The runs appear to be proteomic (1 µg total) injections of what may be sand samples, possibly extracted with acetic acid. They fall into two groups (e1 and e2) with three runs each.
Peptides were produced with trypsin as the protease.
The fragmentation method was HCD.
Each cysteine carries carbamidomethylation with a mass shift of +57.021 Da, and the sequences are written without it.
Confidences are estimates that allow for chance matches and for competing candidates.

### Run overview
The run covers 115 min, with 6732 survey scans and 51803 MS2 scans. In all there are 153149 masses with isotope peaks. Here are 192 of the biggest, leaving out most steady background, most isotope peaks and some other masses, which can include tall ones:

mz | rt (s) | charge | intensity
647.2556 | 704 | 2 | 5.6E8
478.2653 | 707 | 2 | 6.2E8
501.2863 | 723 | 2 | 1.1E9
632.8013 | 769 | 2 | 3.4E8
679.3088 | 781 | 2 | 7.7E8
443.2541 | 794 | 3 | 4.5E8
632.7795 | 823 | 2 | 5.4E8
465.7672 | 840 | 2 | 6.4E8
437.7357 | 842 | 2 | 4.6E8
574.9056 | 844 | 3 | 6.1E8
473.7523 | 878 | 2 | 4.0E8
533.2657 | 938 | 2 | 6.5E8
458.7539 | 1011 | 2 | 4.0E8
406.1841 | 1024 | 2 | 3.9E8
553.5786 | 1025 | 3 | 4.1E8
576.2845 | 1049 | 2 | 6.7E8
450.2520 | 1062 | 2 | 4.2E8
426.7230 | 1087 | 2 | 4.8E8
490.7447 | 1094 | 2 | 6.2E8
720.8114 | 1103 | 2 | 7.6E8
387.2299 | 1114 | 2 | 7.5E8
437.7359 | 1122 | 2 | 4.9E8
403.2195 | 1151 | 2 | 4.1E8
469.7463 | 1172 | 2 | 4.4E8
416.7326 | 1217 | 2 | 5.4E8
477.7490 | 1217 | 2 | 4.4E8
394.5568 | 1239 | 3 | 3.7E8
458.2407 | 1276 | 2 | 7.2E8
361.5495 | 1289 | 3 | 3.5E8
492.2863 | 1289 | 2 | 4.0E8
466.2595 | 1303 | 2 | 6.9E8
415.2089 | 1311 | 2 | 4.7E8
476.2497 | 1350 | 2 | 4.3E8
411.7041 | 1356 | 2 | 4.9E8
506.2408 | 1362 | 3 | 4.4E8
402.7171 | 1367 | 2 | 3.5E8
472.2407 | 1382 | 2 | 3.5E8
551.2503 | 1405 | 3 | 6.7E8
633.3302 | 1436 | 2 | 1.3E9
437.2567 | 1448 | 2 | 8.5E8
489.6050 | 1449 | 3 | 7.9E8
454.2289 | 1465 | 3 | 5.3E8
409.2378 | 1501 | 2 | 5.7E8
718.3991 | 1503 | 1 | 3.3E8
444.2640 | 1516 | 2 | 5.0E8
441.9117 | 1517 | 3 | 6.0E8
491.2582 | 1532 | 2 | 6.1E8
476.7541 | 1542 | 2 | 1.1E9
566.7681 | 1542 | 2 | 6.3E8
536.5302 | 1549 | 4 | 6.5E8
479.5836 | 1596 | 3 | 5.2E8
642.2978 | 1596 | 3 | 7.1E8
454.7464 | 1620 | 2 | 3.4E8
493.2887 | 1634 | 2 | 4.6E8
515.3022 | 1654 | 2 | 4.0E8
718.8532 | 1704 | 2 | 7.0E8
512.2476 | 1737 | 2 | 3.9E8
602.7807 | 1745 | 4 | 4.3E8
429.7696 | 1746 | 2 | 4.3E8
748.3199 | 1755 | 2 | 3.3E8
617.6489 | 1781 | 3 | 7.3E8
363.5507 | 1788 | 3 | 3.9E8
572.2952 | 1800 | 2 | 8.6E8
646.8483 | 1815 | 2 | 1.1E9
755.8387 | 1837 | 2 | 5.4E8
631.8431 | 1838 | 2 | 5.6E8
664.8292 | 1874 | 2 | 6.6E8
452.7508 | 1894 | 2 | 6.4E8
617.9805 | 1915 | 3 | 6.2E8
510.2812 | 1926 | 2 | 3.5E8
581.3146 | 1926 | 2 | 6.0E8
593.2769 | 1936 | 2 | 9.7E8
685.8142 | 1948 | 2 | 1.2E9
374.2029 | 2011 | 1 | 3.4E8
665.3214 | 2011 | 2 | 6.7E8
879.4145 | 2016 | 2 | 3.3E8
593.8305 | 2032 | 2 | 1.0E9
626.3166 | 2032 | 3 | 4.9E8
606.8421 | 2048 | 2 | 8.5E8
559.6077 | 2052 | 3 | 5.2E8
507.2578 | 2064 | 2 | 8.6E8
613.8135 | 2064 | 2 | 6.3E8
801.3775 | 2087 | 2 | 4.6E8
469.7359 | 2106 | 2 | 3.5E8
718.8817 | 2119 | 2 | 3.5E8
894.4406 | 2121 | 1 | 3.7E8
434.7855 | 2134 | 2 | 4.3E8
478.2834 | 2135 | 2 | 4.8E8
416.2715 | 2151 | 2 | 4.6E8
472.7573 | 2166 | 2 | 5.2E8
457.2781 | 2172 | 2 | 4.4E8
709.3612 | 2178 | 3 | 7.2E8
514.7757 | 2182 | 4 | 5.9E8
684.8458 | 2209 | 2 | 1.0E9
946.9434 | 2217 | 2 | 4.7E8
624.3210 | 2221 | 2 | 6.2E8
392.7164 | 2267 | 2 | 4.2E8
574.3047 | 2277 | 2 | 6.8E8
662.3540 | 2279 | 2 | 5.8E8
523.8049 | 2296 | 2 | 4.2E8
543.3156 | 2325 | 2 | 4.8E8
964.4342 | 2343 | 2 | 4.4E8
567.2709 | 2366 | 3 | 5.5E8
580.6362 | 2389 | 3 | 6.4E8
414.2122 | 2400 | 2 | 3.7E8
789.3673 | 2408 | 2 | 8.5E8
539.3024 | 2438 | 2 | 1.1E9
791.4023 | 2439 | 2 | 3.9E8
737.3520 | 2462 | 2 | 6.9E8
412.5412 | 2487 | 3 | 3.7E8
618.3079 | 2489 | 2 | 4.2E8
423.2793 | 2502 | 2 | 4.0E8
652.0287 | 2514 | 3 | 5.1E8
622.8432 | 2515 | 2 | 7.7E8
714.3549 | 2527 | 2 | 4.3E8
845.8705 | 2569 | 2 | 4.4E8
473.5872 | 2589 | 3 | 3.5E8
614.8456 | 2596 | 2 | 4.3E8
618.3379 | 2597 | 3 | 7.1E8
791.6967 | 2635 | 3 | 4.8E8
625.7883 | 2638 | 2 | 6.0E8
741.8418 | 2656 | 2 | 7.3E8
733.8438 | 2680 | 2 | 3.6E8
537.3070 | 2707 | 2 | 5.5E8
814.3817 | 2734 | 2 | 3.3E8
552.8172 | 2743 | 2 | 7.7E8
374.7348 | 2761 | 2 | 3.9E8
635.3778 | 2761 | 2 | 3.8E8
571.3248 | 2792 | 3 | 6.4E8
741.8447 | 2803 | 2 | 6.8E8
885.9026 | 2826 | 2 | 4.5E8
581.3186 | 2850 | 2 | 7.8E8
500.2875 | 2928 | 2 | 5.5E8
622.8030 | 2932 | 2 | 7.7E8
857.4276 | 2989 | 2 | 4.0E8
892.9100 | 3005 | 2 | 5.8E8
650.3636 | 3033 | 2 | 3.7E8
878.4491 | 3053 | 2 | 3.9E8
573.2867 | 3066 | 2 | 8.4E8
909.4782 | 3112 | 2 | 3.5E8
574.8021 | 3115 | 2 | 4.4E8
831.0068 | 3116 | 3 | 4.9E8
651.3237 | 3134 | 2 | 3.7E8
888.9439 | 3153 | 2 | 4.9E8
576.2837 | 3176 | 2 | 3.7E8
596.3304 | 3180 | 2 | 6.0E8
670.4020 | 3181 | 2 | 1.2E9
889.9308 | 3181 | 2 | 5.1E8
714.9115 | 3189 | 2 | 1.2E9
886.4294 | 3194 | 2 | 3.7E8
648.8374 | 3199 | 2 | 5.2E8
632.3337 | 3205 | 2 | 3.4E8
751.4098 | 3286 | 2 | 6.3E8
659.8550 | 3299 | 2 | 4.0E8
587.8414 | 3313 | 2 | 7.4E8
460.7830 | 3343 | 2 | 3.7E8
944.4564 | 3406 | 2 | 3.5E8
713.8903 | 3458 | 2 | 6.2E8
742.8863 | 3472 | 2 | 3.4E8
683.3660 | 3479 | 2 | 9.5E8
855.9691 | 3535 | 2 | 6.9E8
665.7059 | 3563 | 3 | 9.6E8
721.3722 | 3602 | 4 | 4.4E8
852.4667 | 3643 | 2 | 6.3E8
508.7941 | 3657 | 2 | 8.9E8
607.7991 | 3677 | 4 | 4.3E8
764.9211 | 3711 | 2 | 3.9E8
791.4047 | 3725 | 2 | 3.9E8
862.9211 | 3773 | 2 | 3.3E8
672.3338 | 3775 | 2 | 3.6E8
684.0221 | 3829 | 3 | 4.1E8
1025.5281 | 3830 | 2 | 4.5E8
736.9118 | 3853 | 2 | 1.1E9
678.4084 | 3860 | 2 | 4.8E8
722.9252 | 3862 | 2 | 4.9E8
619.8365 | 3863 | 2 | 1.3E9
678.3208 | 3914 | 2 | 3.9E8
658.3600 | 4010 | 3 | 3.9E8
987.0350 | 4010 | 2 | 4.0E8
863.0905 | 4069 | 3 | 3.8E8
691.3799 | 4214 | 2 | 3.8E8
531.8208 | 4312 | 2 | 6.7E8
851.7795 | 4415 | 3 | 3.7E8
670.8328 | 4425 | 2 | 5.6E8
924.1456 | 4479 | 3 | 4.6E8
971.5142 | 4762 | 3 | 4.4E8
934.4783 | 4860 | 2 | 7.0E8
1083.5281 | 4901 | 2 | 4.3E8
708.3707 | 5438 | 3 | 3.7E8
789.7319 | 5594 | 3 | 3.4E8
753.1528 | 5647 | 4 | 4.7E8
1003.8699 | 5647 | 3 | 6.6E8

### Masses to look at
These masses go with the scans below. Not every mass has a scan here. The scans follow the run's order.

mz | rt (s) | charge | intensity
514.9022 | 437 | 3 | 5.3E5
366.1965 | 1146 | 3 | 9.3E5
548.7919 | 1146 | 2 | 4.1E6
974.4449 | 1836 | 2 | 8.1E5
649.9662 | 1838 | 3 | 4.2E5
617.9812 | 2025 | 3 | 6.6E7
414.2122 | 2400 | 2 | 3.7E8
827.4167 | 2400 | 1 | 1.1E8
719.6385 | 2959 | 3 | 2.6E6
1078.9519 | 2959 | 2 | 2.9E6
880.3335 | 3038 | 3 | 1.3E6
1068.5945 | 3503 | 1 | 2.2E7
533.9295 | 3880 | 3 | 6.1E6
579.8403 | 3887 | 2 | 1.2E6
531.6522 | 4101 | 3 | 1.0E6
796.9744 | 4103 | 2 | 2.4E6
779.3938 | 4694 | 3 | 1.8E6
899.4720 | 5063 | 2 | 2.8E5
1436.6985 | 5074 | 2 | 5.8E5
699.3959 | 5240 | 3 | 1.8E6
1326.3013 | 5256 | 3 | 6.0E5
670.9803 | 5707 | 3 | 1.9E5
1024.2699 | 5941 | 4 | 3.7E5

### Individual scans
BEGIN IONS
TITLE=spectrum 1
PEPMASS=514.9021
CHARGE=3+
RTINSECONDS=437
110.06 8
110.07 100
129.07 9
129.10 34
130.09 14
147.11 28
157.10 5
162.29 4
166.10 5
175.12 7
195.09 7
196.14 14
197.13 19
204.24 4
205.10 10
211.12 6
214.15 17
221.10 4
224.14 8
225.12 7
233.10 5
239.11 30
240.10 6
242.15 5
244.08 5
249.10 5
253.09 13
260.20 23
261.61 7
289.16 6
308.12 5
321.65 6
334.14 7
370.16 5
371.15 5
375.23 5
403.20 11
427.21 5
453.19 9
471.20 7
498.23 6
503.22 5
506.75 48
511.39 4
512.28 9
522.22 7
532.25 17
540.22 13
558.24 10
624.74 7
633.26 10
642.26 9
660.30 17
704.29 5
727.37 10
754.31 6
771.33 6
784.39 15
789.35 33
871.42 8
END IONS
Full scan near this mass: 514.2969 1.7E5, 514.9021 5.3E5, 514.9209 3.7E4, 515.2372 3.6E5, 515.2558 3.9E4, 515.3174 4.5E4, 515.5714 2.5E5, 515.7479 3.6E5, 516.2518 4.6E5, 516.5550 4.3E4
Annotated peaks: 147.11 y1 +K, 260.20 y2 +L, 375.23 y3 +D, 512.28 y4 +H, 727.37 y6 +SQ, 784.39 y7 +G, 871.42 y8 +S, 239.11 b2 +HT, 370.16 b3 +M, 471.20 b4 +T, 558.24 b5 +S, 642.26 b12^2, 129.10 y1-18, 130.09 y1-17, 427.21 y8-18^2, 221.10 b2-18, 453.19 b4-18, 540.22 b5-18, 371.15 b7-18^2, 633.26 b12-18^2, 211.12 a2, 205.10 internal-TM-28, 233.10 internal-TM, 253.09 internal-HD, 110.07 immonium H
Proposed peptides:
1. HTMTSNSGSQHDLK (confidence 90%)

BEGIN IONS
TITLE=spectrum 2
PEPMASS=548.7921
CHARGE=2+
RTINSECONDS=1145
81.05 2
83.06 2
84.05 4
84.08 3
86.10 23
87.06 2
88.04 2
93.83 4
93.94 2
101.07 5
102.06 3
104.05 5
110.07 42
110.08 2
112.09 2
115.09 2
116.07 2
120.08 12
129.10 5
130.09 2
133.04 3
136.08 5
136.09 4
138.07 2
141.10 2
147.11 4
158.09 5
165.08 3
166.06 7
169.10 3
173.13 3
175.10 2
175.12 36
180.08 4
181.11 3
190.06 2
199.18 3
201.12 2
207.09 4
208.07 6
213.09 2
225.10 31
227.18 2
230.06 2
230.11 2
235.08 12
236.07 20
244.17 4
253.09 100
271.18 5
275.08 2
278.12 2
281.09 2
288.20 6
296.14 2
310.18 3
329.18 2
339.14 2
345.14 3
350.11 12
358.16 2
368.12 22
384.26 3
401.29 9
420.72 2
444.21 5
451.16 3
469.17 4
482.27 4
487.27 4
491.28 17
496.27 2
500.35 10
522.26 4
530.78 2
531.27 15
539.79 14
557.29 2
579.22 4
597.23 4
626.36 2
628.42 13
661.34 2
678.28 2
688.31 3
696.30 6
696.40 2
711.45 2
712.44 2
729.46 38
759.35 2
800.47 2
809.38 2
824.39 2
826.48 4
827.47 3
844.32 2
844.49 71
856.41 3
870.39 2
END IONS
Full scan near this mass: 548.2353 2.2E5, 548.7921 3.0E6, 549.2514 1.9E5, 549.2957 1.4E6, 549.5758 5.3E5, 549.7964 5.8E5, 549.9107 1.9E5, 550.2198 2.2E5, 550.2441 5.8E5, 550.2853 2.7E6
Annotated peaks: 175.12 y1 +R, 288.20 y2 +I, 401.29 y3 +L, 500.35 y4 +V, 628.42 y5 +Q, 729.46 y6 +T, 844.49 y7 +D, 491.28 y8^2 +H, 253.09 b2 +DH, 368.12 b3 +D, 469.17 b4 +T, 597.23 b5 +Q, 696.30 b6 +V, 809.38 b7 +L, 158.09 y1-17, 271.18 y2-17, 384.26 y3-17, 711.45 y6-18, 712.44 y6-17, 826.48 y7-18, 827.47 y7-17, 482.27 y8-18^2, 235.08 b2-18, 350.11 b3-18, 451.16 b4-18, 579.22 b5-18, 678.28 b6-18, 88.04 a1, 225.10 a2, 539.79 precursor-18^2, 199.18 internal-LI-28, 227.18 internal-LI, 230.11 internal-TQ, 329.18 internal-TQV, 345.14 internal-DTQ, 444.21 internal-DTQV, 84.05 immonium Q-17, 86.10 immonium L/I, 101.07 immonium Q, 110.07 immonium H, 112.09 immonium R-17
Proposed peptides:
1. DHDTQVLIR (confidence 99%)

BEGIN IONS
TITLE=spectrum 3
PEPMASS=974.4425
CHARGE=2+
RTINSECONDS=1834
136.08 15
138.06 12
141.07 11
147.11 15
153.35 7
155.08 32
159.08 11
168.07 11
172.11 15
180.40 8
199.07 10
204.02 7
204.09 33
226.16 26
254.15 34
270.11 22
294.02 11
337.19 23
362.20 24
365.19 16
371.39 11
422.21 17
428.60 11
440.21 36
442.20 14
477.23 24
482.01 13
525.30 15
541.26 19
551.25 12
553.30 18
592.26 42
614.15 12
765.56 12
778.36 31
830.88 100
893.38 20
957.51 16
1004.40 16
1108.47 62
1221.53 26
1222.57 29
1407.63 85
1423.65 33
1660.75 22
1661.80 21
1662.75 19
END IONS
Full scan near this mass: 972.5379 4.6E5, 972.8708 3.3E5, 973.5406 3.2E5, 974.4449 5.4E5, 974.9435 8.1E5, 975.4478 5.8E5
Annotated peaks: 147.11 y1 +K, 362.20 y3 +SQ, 477.23 y4 +D, 592.26 y5 +D, 778.36 y7 +SV, 893.38 y8 +D, 1108.47 y10 +SQ, 1407.63 y13 +GEI, 1660.75 y16 +PGV, 830.88 y16^2, 159.08 b2 +AS, 442.20 b5 +EPG, 541.26 b6 +V, 1004.40 y9-17, 141.07 b2-18, 270.11 b3-18, 155.08 internal-PG, 254.15 internal-PGV, 440.21 internal-PGVGE, 553.30 internal-PGVGEI
Proposed peptides:
1. ASEPGVGEISQDSVDDSQK (confidence 99%)

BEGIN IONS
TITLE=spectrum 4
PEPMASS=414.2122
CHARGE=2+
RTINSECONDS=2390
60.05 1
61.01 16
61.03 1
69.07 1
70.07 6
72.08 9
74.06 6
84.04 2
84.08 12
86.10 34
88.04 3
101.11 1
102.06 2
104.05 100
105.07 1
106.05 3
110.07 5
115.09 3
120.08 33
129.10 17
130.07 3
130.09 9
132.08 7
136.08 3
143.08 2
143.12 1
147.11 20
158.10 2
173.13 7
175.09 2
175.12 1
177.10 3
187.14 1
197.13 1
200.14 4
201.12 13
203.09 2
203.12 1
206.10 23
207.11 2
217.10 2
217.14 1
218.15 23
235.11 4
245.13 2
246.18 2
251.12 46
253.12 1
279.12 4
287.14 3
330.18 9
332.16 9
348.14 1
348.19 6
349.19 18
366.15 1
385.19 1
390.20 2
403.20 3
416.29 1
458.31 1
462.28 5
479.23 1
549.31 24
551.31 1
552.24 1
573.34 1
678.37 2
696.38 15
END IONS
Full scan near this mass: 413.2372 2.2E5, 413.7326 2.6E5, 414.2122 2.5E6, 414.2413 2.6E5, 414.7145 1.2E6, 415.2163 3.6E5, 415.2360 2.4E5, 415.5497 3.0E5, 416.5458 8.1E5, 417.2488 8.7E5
Annotated peaks: 147.11 y1 +K, 218.15 y2 +A, 349.19 y3 +M, 462.28 y4 +L, 549.31 y5 +S, 696.38 y6 +F, 279.12 b2 +MF, 366.15 b3 +S, 479.23 b4 +L, 129.10 y1-18, 130.09 y1-17, 200.14 y2-18, 201.12 y2-17, 332.16 y3-17, 678.37 y6-18, 348.14 b3-18, 251.12 a2, 175.09 internal-MA-28, 203.09 internal-MA, 207.11 internal-FS-28, 217.10 internal-FS-18, 217.14 internal-LM-28, 235.11 internal-FS, 245.13 internal-LM, 330.18 internal-FSL-18, 348.19 internal-FSL, 60.05 immonium S, 84.08 immonium K-17, 86.10 immonium L/I, 101.11 immonium K, 104.05 immonium M, 120.08 immonium F
Proposed peptides:
1. MFSLMAK (confidence 99%)

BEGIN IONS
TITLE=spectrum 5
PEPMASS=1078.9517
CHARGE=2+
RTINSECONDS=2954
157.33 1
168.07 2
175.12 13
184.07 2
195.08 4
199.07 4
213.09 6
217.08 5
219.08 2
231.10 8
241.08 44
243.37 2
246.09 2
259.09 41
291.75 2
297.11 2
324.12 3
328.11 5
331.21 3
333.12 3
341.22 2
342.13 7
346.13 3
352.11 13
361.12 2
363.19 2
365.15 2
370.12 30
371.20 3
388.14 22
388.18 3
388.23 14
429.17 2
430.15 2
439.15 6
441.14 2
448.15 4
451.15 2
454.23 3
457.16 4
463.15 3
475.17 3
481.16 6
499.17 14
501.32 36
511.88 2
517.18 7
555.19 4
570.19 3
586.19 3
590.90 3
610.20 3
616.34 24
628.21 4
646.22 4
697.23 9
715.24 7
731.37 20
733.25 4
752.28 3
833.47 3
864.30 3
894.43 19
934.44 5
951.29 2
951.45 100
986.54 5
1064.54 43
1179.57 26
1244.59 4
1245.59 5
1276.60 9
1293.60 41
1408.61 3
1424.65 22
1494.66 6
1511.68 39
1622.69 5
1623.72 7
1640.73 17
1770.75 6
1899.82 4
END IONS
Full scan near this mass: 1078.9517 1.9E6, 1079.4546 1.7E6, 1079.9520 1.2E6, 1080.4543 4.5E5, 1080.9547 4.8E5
Annotated peaks: 175.12 y1 +R, 331.21 y3 +GV, 388.23 y4 +G, 501.32 y5 +L, 616.34 y6 +D, 731.37 y7 +D, 894.43 y8 +Y, 951.45 y9 +G, 1064.54 y10 +I, 1179.57 y11 +D, 1293.60 y12 +N, 1424.65 y13 +M, 1511.68 y14 +S, 1640.73 y15 +E, 259.09 b2 +EE, 388.14 b3 +E, 517.18 b4 +E, 646.22 b5 +E, 733.25 b6 +S, 864.30 b7 +M, 371.20 y4-17, 1276.60 y12-17, 1494.66 y14-17, 1623.72 y15-17, 241.08 b2-18, 370.12 b3-18, 499.17 b4-18, 628.21 b5-18, 715.24 b6-18, 231.10 a2, 199.07 internal-ES-18, 217.08 internal-ES, 219.08 internal-SM, 246.09 internal-MN, 328.11 internal-EES-18, 333.12 internal-SMN, 346.13 internal-EES, 361.12 internal-MND, 448.15 internal-SMND, 451.15 internal-GYDD, 475.17 internal-EEES
Proposed peptides:
1. EEEEESMNDIGYDDLGGVR (confidence 99%)

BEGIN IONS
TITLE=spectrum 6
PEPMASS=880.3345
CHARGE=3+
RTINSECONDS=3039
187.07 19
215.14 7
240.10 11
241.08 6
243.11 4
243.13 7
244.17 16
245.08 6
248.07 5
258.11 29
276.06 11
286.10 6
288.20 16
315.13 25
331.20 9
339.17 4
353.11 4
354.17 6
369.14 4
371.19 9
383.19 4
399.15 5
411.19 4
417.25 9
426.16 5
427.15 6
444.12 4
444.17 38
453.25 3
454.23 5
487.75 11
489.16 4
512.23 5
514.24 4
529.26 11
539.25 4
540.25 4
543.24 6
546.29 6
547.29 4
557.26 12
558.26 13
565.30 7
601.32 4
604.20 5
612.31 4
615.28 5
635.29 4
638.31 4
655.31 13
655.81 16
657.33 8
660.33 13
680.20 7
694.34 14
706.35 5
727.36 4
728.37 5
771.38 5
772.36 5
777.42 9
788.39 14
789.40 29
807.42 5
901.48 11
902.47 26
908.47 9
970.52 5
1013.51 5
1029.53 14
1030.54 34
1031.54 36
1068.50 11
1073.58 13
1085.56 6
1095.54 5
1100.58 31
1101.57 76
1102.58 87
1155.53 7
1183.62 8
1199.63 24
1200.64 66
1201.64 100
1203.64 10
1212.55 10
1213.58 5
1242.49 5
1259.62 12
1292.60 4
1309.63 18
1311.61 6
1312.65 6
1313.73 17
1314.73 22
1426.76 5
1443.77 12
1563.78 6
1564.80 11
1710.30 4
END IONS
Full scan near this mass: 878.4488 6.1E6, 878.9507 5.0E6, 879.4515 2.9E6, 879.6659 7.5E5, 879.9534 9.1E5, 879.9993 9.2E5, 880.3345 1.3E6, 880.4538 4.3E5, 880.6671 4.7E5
Annotated peaks: 244.17 y2 +PK, 331.20 y3 +S, 565.30 y5 +SF, 694.34 y6 +E, 807.42 y7 +I, 908.47 y8 +T, 1068.50 y9 +C, 1155.53 y10 +S, 1212.55 y11 +G, 1309.63 y12 +P, 655.31 y12^2, 276.06 b2 +DC, 680.20 b6, 547.29 y5-18, 1292.60 y12-17, 248.07 a2, 655.81 y12^2 M+1
Proposed peptides:
1. DCTDGMDEEDCPGSCTIESFSPK as its M+2 isotope (confidence 90%)

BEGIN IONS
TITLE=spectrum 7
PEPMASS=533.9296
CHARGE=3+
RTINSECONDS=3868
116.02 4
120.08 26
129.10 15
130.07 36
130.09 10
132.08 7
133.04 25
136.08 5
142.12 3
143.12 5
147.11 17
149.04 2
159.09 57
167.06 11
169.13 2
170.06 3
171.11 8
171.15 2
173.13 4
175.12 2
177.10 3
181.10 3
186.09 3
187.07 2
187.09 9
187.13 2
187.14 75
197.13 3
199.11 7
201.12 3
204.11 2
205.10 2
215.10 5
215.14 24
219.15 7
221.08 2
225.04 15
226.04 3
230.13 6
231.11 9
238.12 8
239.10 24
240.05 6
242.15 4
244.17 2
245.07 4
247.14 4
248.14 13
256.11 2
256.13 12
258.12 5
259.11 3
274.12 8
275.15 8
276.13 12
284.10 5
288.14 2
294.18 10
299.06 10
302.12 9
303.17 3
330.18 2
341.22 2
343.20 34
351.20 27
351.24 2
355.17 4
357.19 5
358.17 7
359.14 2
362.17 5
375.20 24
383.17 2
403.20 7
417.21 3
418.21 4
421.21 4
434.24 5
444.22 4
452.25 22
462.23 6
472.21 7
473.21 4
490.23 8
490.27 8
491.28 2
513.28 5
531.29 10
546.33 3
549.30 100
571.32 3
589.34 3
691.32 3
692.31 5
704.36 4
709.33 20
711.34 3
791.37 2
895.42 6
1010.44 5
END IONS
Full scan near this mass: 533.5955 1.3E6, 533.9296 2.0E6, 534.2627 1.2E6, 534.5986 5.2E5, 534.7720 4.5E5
Annotated peaks: -
Proposed peptides: unassigned
A peptide near this m/z would explain some peaks: TIQFVDWCPTGFK (3+, m/z 533.60): 147.11 y1, 215.14 b2, 294.18 y2, 343.20 b3, 351.20 y3, 452.25 y4, 490.27 b4, 549.30 y5, 589.34 b5, 704.36 b6, 709.33 y6, 895.42 y7, 1010.44 y8

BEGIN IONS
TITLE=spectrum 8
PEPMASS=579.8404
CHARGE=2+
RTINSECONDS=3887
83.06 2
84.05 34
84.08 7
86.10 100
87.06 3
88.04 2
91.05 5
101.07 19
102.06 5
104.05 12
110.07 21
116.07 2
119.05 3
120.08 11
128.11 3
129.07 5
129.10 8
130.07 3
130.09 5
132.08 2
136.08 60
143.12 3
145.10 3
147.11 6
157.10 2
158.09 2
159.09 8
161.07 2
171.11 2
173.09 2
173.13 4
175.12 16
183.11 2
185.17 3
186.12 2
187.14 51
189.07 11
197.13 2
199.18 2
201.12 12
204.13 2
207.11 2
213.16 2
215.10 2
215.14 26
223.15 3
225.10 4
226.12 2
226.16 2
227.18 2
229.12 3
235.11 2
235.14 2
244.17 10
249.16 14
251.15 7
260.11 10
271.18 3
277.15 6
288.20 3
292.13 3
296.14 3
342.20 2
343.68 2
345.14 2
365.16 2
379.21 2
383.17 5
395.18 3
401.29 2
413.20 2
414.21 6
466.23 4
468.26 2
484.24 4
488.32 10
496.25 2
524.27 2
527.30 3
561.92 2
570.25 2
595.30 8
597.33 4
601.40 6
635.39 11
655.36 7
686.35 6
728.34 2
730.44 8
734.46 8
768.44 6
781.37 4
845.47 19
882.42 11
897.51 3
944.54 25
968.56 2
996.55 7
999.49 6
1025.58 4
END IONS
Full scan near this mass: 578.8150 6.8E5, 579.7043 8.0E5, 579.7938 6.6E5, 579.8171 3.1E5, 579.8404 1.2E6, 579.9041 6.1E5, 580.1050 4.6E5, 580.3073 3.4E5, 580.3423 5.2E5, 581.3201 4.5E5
Annotated peaks: 175.12 y1 +R, 288.20 y2 +I, 401.29 y3 +L, 488.32 y4 +S, 601.40 y5 +L, 730.44 y6 +E, 845.47 y7 +D, 944.54 y8 +V, 215.14 b2 +TL, 158.09 y1-17, 271.18 y2-17, 197.13 b2-18, 187.14 a2, 84.05 immonium E-18, 86.10 immonium L/I, 88.04 immonium D, 102.06 immonium E
Proposed peptides:
1. TLVDELSLIR (confidence 99%)

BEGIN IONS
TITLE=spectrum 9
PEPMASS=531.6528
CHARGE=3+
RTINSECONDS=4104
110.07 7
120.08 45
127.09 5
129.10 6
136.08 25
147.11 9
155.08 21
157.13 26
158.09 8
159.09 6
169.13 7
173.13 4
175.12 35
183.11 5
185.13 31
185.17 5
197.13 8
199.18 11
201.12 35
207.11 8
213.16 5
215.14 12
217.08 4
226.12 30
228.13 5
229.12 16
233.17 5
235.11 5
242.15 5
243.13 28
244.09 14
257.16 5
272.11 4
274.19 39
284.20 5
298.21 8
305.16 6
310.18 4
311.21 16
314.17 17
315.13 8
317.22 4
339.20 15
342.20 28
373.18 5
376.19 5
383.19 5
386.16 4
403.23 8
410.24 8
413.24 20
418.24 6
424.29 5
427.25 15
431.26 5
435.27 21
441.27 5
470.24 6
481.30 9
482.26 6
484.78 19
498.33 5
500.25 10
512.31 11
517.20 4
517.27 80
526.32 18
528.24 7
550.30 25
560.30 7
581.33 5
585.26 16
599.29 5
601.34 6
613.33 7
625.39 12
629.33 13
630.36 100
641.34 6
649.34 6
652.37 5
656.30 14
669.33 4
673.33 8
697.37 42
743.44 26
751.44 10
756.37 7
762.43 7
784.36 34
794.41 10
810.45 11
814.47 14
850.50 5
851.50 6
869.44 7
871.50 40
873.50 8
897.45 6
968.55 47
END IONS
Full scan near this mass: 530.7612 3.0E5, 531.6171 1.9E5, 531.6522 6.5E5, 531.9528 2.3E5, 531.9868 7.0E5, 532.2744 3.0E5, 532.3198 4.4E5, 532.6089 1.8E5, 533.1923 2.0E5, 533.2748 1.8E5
Annotated peaks: 175.12 y1 +R, 274.19 y2 +V, 403.23 y3 +E, 517.27 y4 +N, 630.36 y5 +I, 743.44 y6 +I, 814.47 y7 +A, 871.50 y8 +G, 968.55 y9 +P, 484.78 y9^2, 185.13 b2 +LA, 298.21 b3 +L, 427.25 b4 +E, 526.32 b5 +V, 625.39 b6 +V, 850.50 b9 +PGA, 158.09 y1-17, 257.16 y2-17, 500.25 y4-17, 613.33 y5-17, 157.13 a2, 498.33 a5, 226.12 internal-PGA, 242.15 internal-GAI, 314.17 internal-ALE, 339.20 internal-PGAI, 342.20 internal-LEV, 413.24 internal-ALEV, 441.27 internal-LEVV, 851.50 b9 M+1
Proposed peptides:
1. LALEVVPGAIINEVR (confidence 99%)
Further peaks fit a co-eluting peptide: VPVGEFVAYAENAVK (3+, m/z 531.62): 147.11 y1, 197.13 b2, 317.22 y3, 431.26 y4, 560.30 y5, 629.33 b6

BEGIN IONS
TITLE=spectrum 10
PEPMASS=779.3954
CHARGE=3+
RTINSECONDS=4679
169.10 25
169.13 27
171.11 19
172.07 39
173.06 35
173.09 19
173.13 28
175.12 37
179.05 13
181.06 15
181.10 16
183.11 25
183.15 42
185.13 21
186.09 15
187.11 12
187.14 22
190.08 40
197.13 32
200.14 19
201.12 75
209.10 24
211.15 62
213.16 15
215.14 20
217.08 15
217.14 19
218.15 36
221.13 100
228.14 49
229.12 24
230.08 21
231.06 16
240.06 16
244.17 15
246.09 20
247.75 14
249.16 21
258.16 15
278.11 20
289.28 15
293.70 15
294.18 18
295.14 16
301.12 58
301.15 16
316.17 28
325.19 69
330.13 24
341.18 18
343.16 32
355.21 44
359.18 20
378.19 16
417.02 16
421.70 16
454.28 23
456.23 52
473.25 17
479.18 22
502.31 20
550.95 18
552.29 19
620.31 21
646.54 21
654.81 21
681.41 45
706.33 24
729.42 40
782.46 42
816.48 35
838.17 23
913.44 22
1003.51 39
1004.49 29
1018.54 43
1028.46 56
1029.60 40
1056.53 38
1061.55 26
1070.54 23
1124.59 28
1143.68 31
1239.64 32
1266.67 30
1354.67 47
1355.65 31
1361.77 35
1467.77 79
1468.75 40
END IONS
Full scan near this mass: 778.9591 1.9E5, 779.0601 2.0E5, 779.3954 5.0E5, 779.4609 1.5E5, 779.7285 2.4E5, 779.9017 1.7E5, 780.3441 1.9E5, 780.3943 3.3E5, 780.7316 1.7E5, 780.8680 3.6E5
Annotated peaks: 218.15 y2 +AK, 355.21 y3 +H, 454.28 y4 +V, 681.41 y6 +NL, 782.46 y7 +T, 1124.59 y11, 1239.64 y12 +D, 620.31 y12^2, 1354.67 y13 +D, 1018.54 y19^2, 173.06 b2 +DG, 301.12 b3 +Q, 200.14 y2-18, 201.12 y2-17, 230.08 internal-DGG, 325.19 internal-PLN, 343.16 internal-GGDL, 359.18 internal-LNM, 456.23 internal-PLNM, 473.25 internal-MILD
Proposed peptides:
1. DGQPLNMILDDGGDLTNLVHAK (confidence 90%)

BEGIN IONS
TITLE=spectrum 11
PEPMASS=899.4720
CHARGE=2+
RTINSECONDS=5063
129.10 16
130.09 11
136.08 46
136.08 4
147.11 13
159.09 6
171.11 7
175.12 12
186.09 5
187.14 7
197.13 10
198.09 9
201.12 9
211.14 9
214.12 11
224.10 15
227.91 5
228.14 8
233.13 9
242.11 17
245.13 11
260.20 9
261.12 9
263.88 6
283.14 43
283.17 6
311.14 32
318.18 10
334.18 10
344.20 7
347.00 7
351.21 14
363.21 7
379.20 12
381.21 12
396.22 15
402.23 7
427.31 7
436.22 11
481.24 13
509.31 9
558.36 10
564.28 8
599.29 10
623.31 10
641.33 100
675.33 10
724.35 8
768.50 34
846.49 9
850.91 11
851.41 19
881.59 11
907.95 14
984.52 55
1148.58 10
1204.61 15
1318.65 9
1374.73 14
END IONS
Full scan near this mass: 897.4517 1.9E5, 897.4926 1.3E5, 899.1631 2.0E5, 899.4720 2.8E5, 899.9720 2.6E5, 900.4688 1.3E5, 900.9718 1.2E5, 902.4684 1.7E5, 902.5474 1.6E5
Annotated peaks: 147.11 y1 +K, 381.21 y3 +SF, 641.33 y5 +PY, 984.52 y8 +PFV, 1204.61 y10 +GY, 1374.73 y12 +GL, 311.14 b2 +FY, 481.24 b4 +LG, 129.10 y1-18, 130.09 y1-17, 363.21 y3-18, 623.31 y5-18, 283.14 a2, 396.22 a3, 171.11 internal-LG, 197.13 internal-VP, 228.14 internal-GLG, 233.13 internal-YP-28, 245.13 internal-PF, 261.12 internal-YP, 334.18 internal-YLG, 344.20 internal-PFV, 136.08 immonium Y
Proposed peptides:
1. FYLGLGYPFVPYSFK (confidence 99%)

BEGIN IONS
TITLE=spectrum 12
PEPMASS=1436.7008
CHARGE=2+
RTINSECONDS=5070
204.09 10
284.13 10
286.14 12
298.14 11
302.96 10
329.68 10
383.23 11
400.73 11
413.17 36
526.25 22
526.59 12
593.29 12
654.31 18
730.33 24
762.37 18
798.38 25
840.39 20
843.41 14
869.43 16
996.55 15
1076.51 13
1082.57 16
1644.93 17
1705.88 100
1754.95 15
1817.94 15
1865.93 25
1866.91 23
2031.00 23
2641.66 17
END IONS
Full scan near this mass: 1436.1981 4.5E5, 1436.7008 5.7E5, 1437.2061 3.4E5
Annotated peaks: 798.38 y7, 869.43 y8 +A, 1705.88 y16, 1865.93 y17 +C, 286.14 b3 +DGI, 730.33 b7, 843.41 b8 +I
Proposed peptides:
1. DGILSDEIYCPPETSVLLASYAMQAK as its M+1 isotope (confidence 90%)

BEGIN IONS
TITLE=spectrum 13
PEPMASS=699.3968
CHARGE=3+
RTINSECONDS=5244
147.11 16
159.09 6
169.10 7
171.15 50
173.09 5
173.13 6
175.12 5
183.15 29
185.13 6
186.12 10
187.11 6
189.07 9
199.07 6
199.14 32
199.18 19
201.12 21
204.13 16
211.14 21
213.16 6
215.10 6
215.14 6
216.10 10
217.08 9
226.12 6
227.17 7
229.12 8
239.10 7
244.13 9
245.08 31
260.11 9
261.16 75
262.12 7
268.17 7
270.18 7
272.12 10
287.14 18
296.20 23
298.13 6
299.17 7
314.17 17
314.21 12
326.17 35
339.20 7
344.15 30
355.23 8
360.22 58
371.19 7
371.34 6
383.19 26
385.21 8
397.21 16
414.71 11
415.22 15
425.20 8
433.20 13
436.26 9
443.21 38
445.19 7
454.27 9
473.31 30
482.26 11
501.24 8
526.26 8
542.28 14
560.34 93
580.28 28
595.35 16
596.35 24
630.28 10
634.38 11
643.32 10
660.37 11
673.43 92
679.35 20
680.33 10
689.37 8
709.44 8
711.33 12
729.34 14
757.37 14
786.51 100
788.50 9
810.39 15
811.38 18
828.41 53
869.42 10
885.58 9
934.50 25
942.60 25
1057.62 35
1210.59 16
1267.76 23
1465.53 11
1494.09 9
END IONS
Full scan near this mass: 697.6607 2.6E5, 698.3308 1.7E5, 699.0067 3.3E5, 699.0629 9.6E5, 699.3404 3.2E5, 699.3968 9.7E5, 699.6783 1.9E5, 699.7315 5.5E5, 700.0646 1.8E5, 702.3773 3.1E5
Annotated peaks: -
Proposed peptides: no confident match

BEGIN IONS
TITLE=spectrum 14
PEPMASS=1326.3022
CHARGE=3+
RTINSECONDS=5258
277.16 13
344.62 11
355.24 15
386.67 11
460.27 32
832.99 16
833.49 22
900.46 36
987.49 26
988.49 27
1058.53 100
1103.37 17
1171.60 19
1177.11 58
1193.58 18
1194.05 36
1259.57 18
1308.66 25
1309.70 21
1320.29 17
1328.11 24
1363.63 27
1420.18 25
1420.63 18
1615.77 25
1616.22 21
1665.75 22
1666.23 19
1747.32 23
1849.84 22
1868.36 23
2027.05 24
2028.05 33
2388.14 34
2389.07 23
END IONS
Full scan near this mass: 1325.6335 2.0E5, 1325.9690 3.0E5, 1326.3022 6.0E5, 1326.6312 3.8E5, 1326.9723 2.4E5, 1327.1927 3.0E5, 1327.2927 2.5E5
Annotated peaks: 460.27 y3 +VWR, 900.46 y7, 987.49 y8 +S, 1058.53 y9 +A, 1171.60 y10 +I, 1308.66 y11 +H, 1194.05 y21^2, 1259.57 y22^2 +M, 1328.11 y23^2 +H, 1363.63 y24^2 +A, 355.24 b3 +LQL, 988.49 b17^2, 1320.29 precursor-17^3, 277.16 internal-LY
Proposed peptides:
1. LQLEYVDLYLAHMPAAFN[Deamidated]DDMSEHIASPVEDVWR as its M+1 isotope (confidence 80%)
2. LQLEYVDLYLAHMPAAFNDDMSEHIASPVEDVWR as its M+2 isotope (confidence 10%)

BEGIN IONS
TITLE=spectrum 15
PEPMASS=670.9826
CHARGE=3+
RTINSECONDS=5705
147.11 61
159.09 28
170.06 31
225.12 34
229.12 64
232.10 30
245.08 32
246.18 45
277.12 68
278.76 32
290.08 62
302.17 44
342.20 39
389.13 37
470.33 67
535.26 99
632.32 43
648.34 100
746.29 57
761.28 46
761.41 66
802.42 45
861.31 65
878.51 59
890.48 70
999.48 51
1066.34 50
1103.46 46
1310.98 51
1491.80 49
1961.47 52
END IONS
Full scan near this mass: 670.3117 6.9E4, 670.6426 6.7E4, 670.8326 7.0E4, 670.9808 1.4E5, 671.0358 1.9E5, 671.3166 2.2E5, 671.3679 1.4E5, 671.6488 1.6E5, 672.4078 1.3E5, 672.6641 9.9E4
Annotated peaks: 147.11 y1 +K, 246.18 y2 +V, 535.26 y4 +CE, 648.34 y5 +L, 761.41 y6 +L, 890.48 y7 +E, 389.13 b4, 746.29 b7 +EVE, 861.31 b8 +D, 1103.46 b10-18
Proposed peptides:
1. TDGDEVEDLFELLCEVK (confidence 99%)

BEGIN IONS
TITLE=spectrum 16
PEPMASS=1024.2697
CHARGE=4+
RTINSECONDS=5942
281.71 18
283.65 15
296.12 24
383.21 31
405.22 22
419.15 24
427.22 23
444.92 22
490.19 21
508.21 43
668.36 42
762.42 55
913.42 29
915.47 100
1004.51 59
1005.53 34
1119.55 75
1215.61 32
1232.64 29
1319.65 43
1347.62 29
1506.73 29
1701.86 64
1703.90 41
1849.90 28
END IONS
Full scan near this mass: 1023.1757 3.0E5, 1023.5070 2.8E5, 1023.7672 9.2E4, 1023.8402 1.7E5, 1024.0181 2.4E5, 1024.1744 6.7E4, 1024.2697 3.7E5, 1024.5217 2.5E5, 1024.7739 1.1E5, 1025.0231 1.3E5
Annotated peaks: 762.42 y7, 1004.51 y10 +GNA, 1119.55 y11 +D, 1232.64 y12 +L, 1319.65 y13 +S, 1701.86 y16 +PVW, 508.21 b5, 1215.61 y12-17, 419.15 b4-18, 490.19 b5-18, 383.21 internal-PVW, 427.22 internal-PSEL, 668.36 internal-PSELLQ
Proposed peptides:
1. DASYAYQLGTAGANLNPSELLQIPVWSLDGNAACASLLK as its M+2 isotope (confidence 55%)
2. anything else (confidence 45%)

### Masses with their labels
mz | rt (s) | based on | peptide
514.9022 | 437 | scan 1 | HTMTSNSGSQHDLK
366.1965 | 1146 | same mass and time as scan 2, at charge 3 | DHDTQVLIR
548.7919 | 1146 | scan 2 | DHDTQVLIR
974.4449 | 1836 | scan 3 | ASEPGVGEISQDSVDDSQK
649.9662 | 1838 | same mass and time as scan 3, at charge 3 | ASEPGVGEISQDSVDDSQK
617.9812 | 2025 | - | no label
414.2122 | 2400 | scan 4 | MFSLMAK
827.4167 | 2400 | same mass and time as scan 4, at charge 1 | MFSLMAK
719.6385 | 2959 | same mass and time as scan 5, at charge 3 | EEEEESMNDIGYDDLGGVR
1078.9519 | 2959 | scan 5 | EEEEESMNDIGYDDLGGVR
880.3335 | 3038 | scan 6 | DCTDGMDEEDCPGSCTIESFSPK as its M+2 isotope
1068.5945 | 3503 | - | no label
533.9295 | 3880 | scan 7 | no label
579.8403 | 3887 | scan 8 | TLVDELSLIR
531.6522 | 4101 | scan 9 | LALEVVPGAIINEVR
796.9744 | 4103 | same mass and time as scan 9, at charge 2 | LALEVVPGAIINEVR
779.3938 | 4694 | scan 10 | DGQPLNMILDDGGDLTNLVHAK
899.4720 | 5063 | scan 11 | FYLGLGYPFVPYSFK
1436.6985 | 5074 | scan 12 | DGILSDEIYCPPETSVLLASYAMQAK as its M+1 isotope
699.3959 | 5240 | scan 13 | no label
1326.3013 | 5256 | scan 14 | LQLEYVDLYLAHMPAAFN[Deamidated]DDMSEHIASPVEDVWR as its M+1 isotope (uncertain)
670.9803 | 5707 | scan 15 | TDGDEVEDLFELLCEVK
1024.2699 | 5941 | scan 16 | DASYAYQLGTAGANLNPSELLQIPVWSLDGNAACASLLK as its M+2 isotope (uncertain)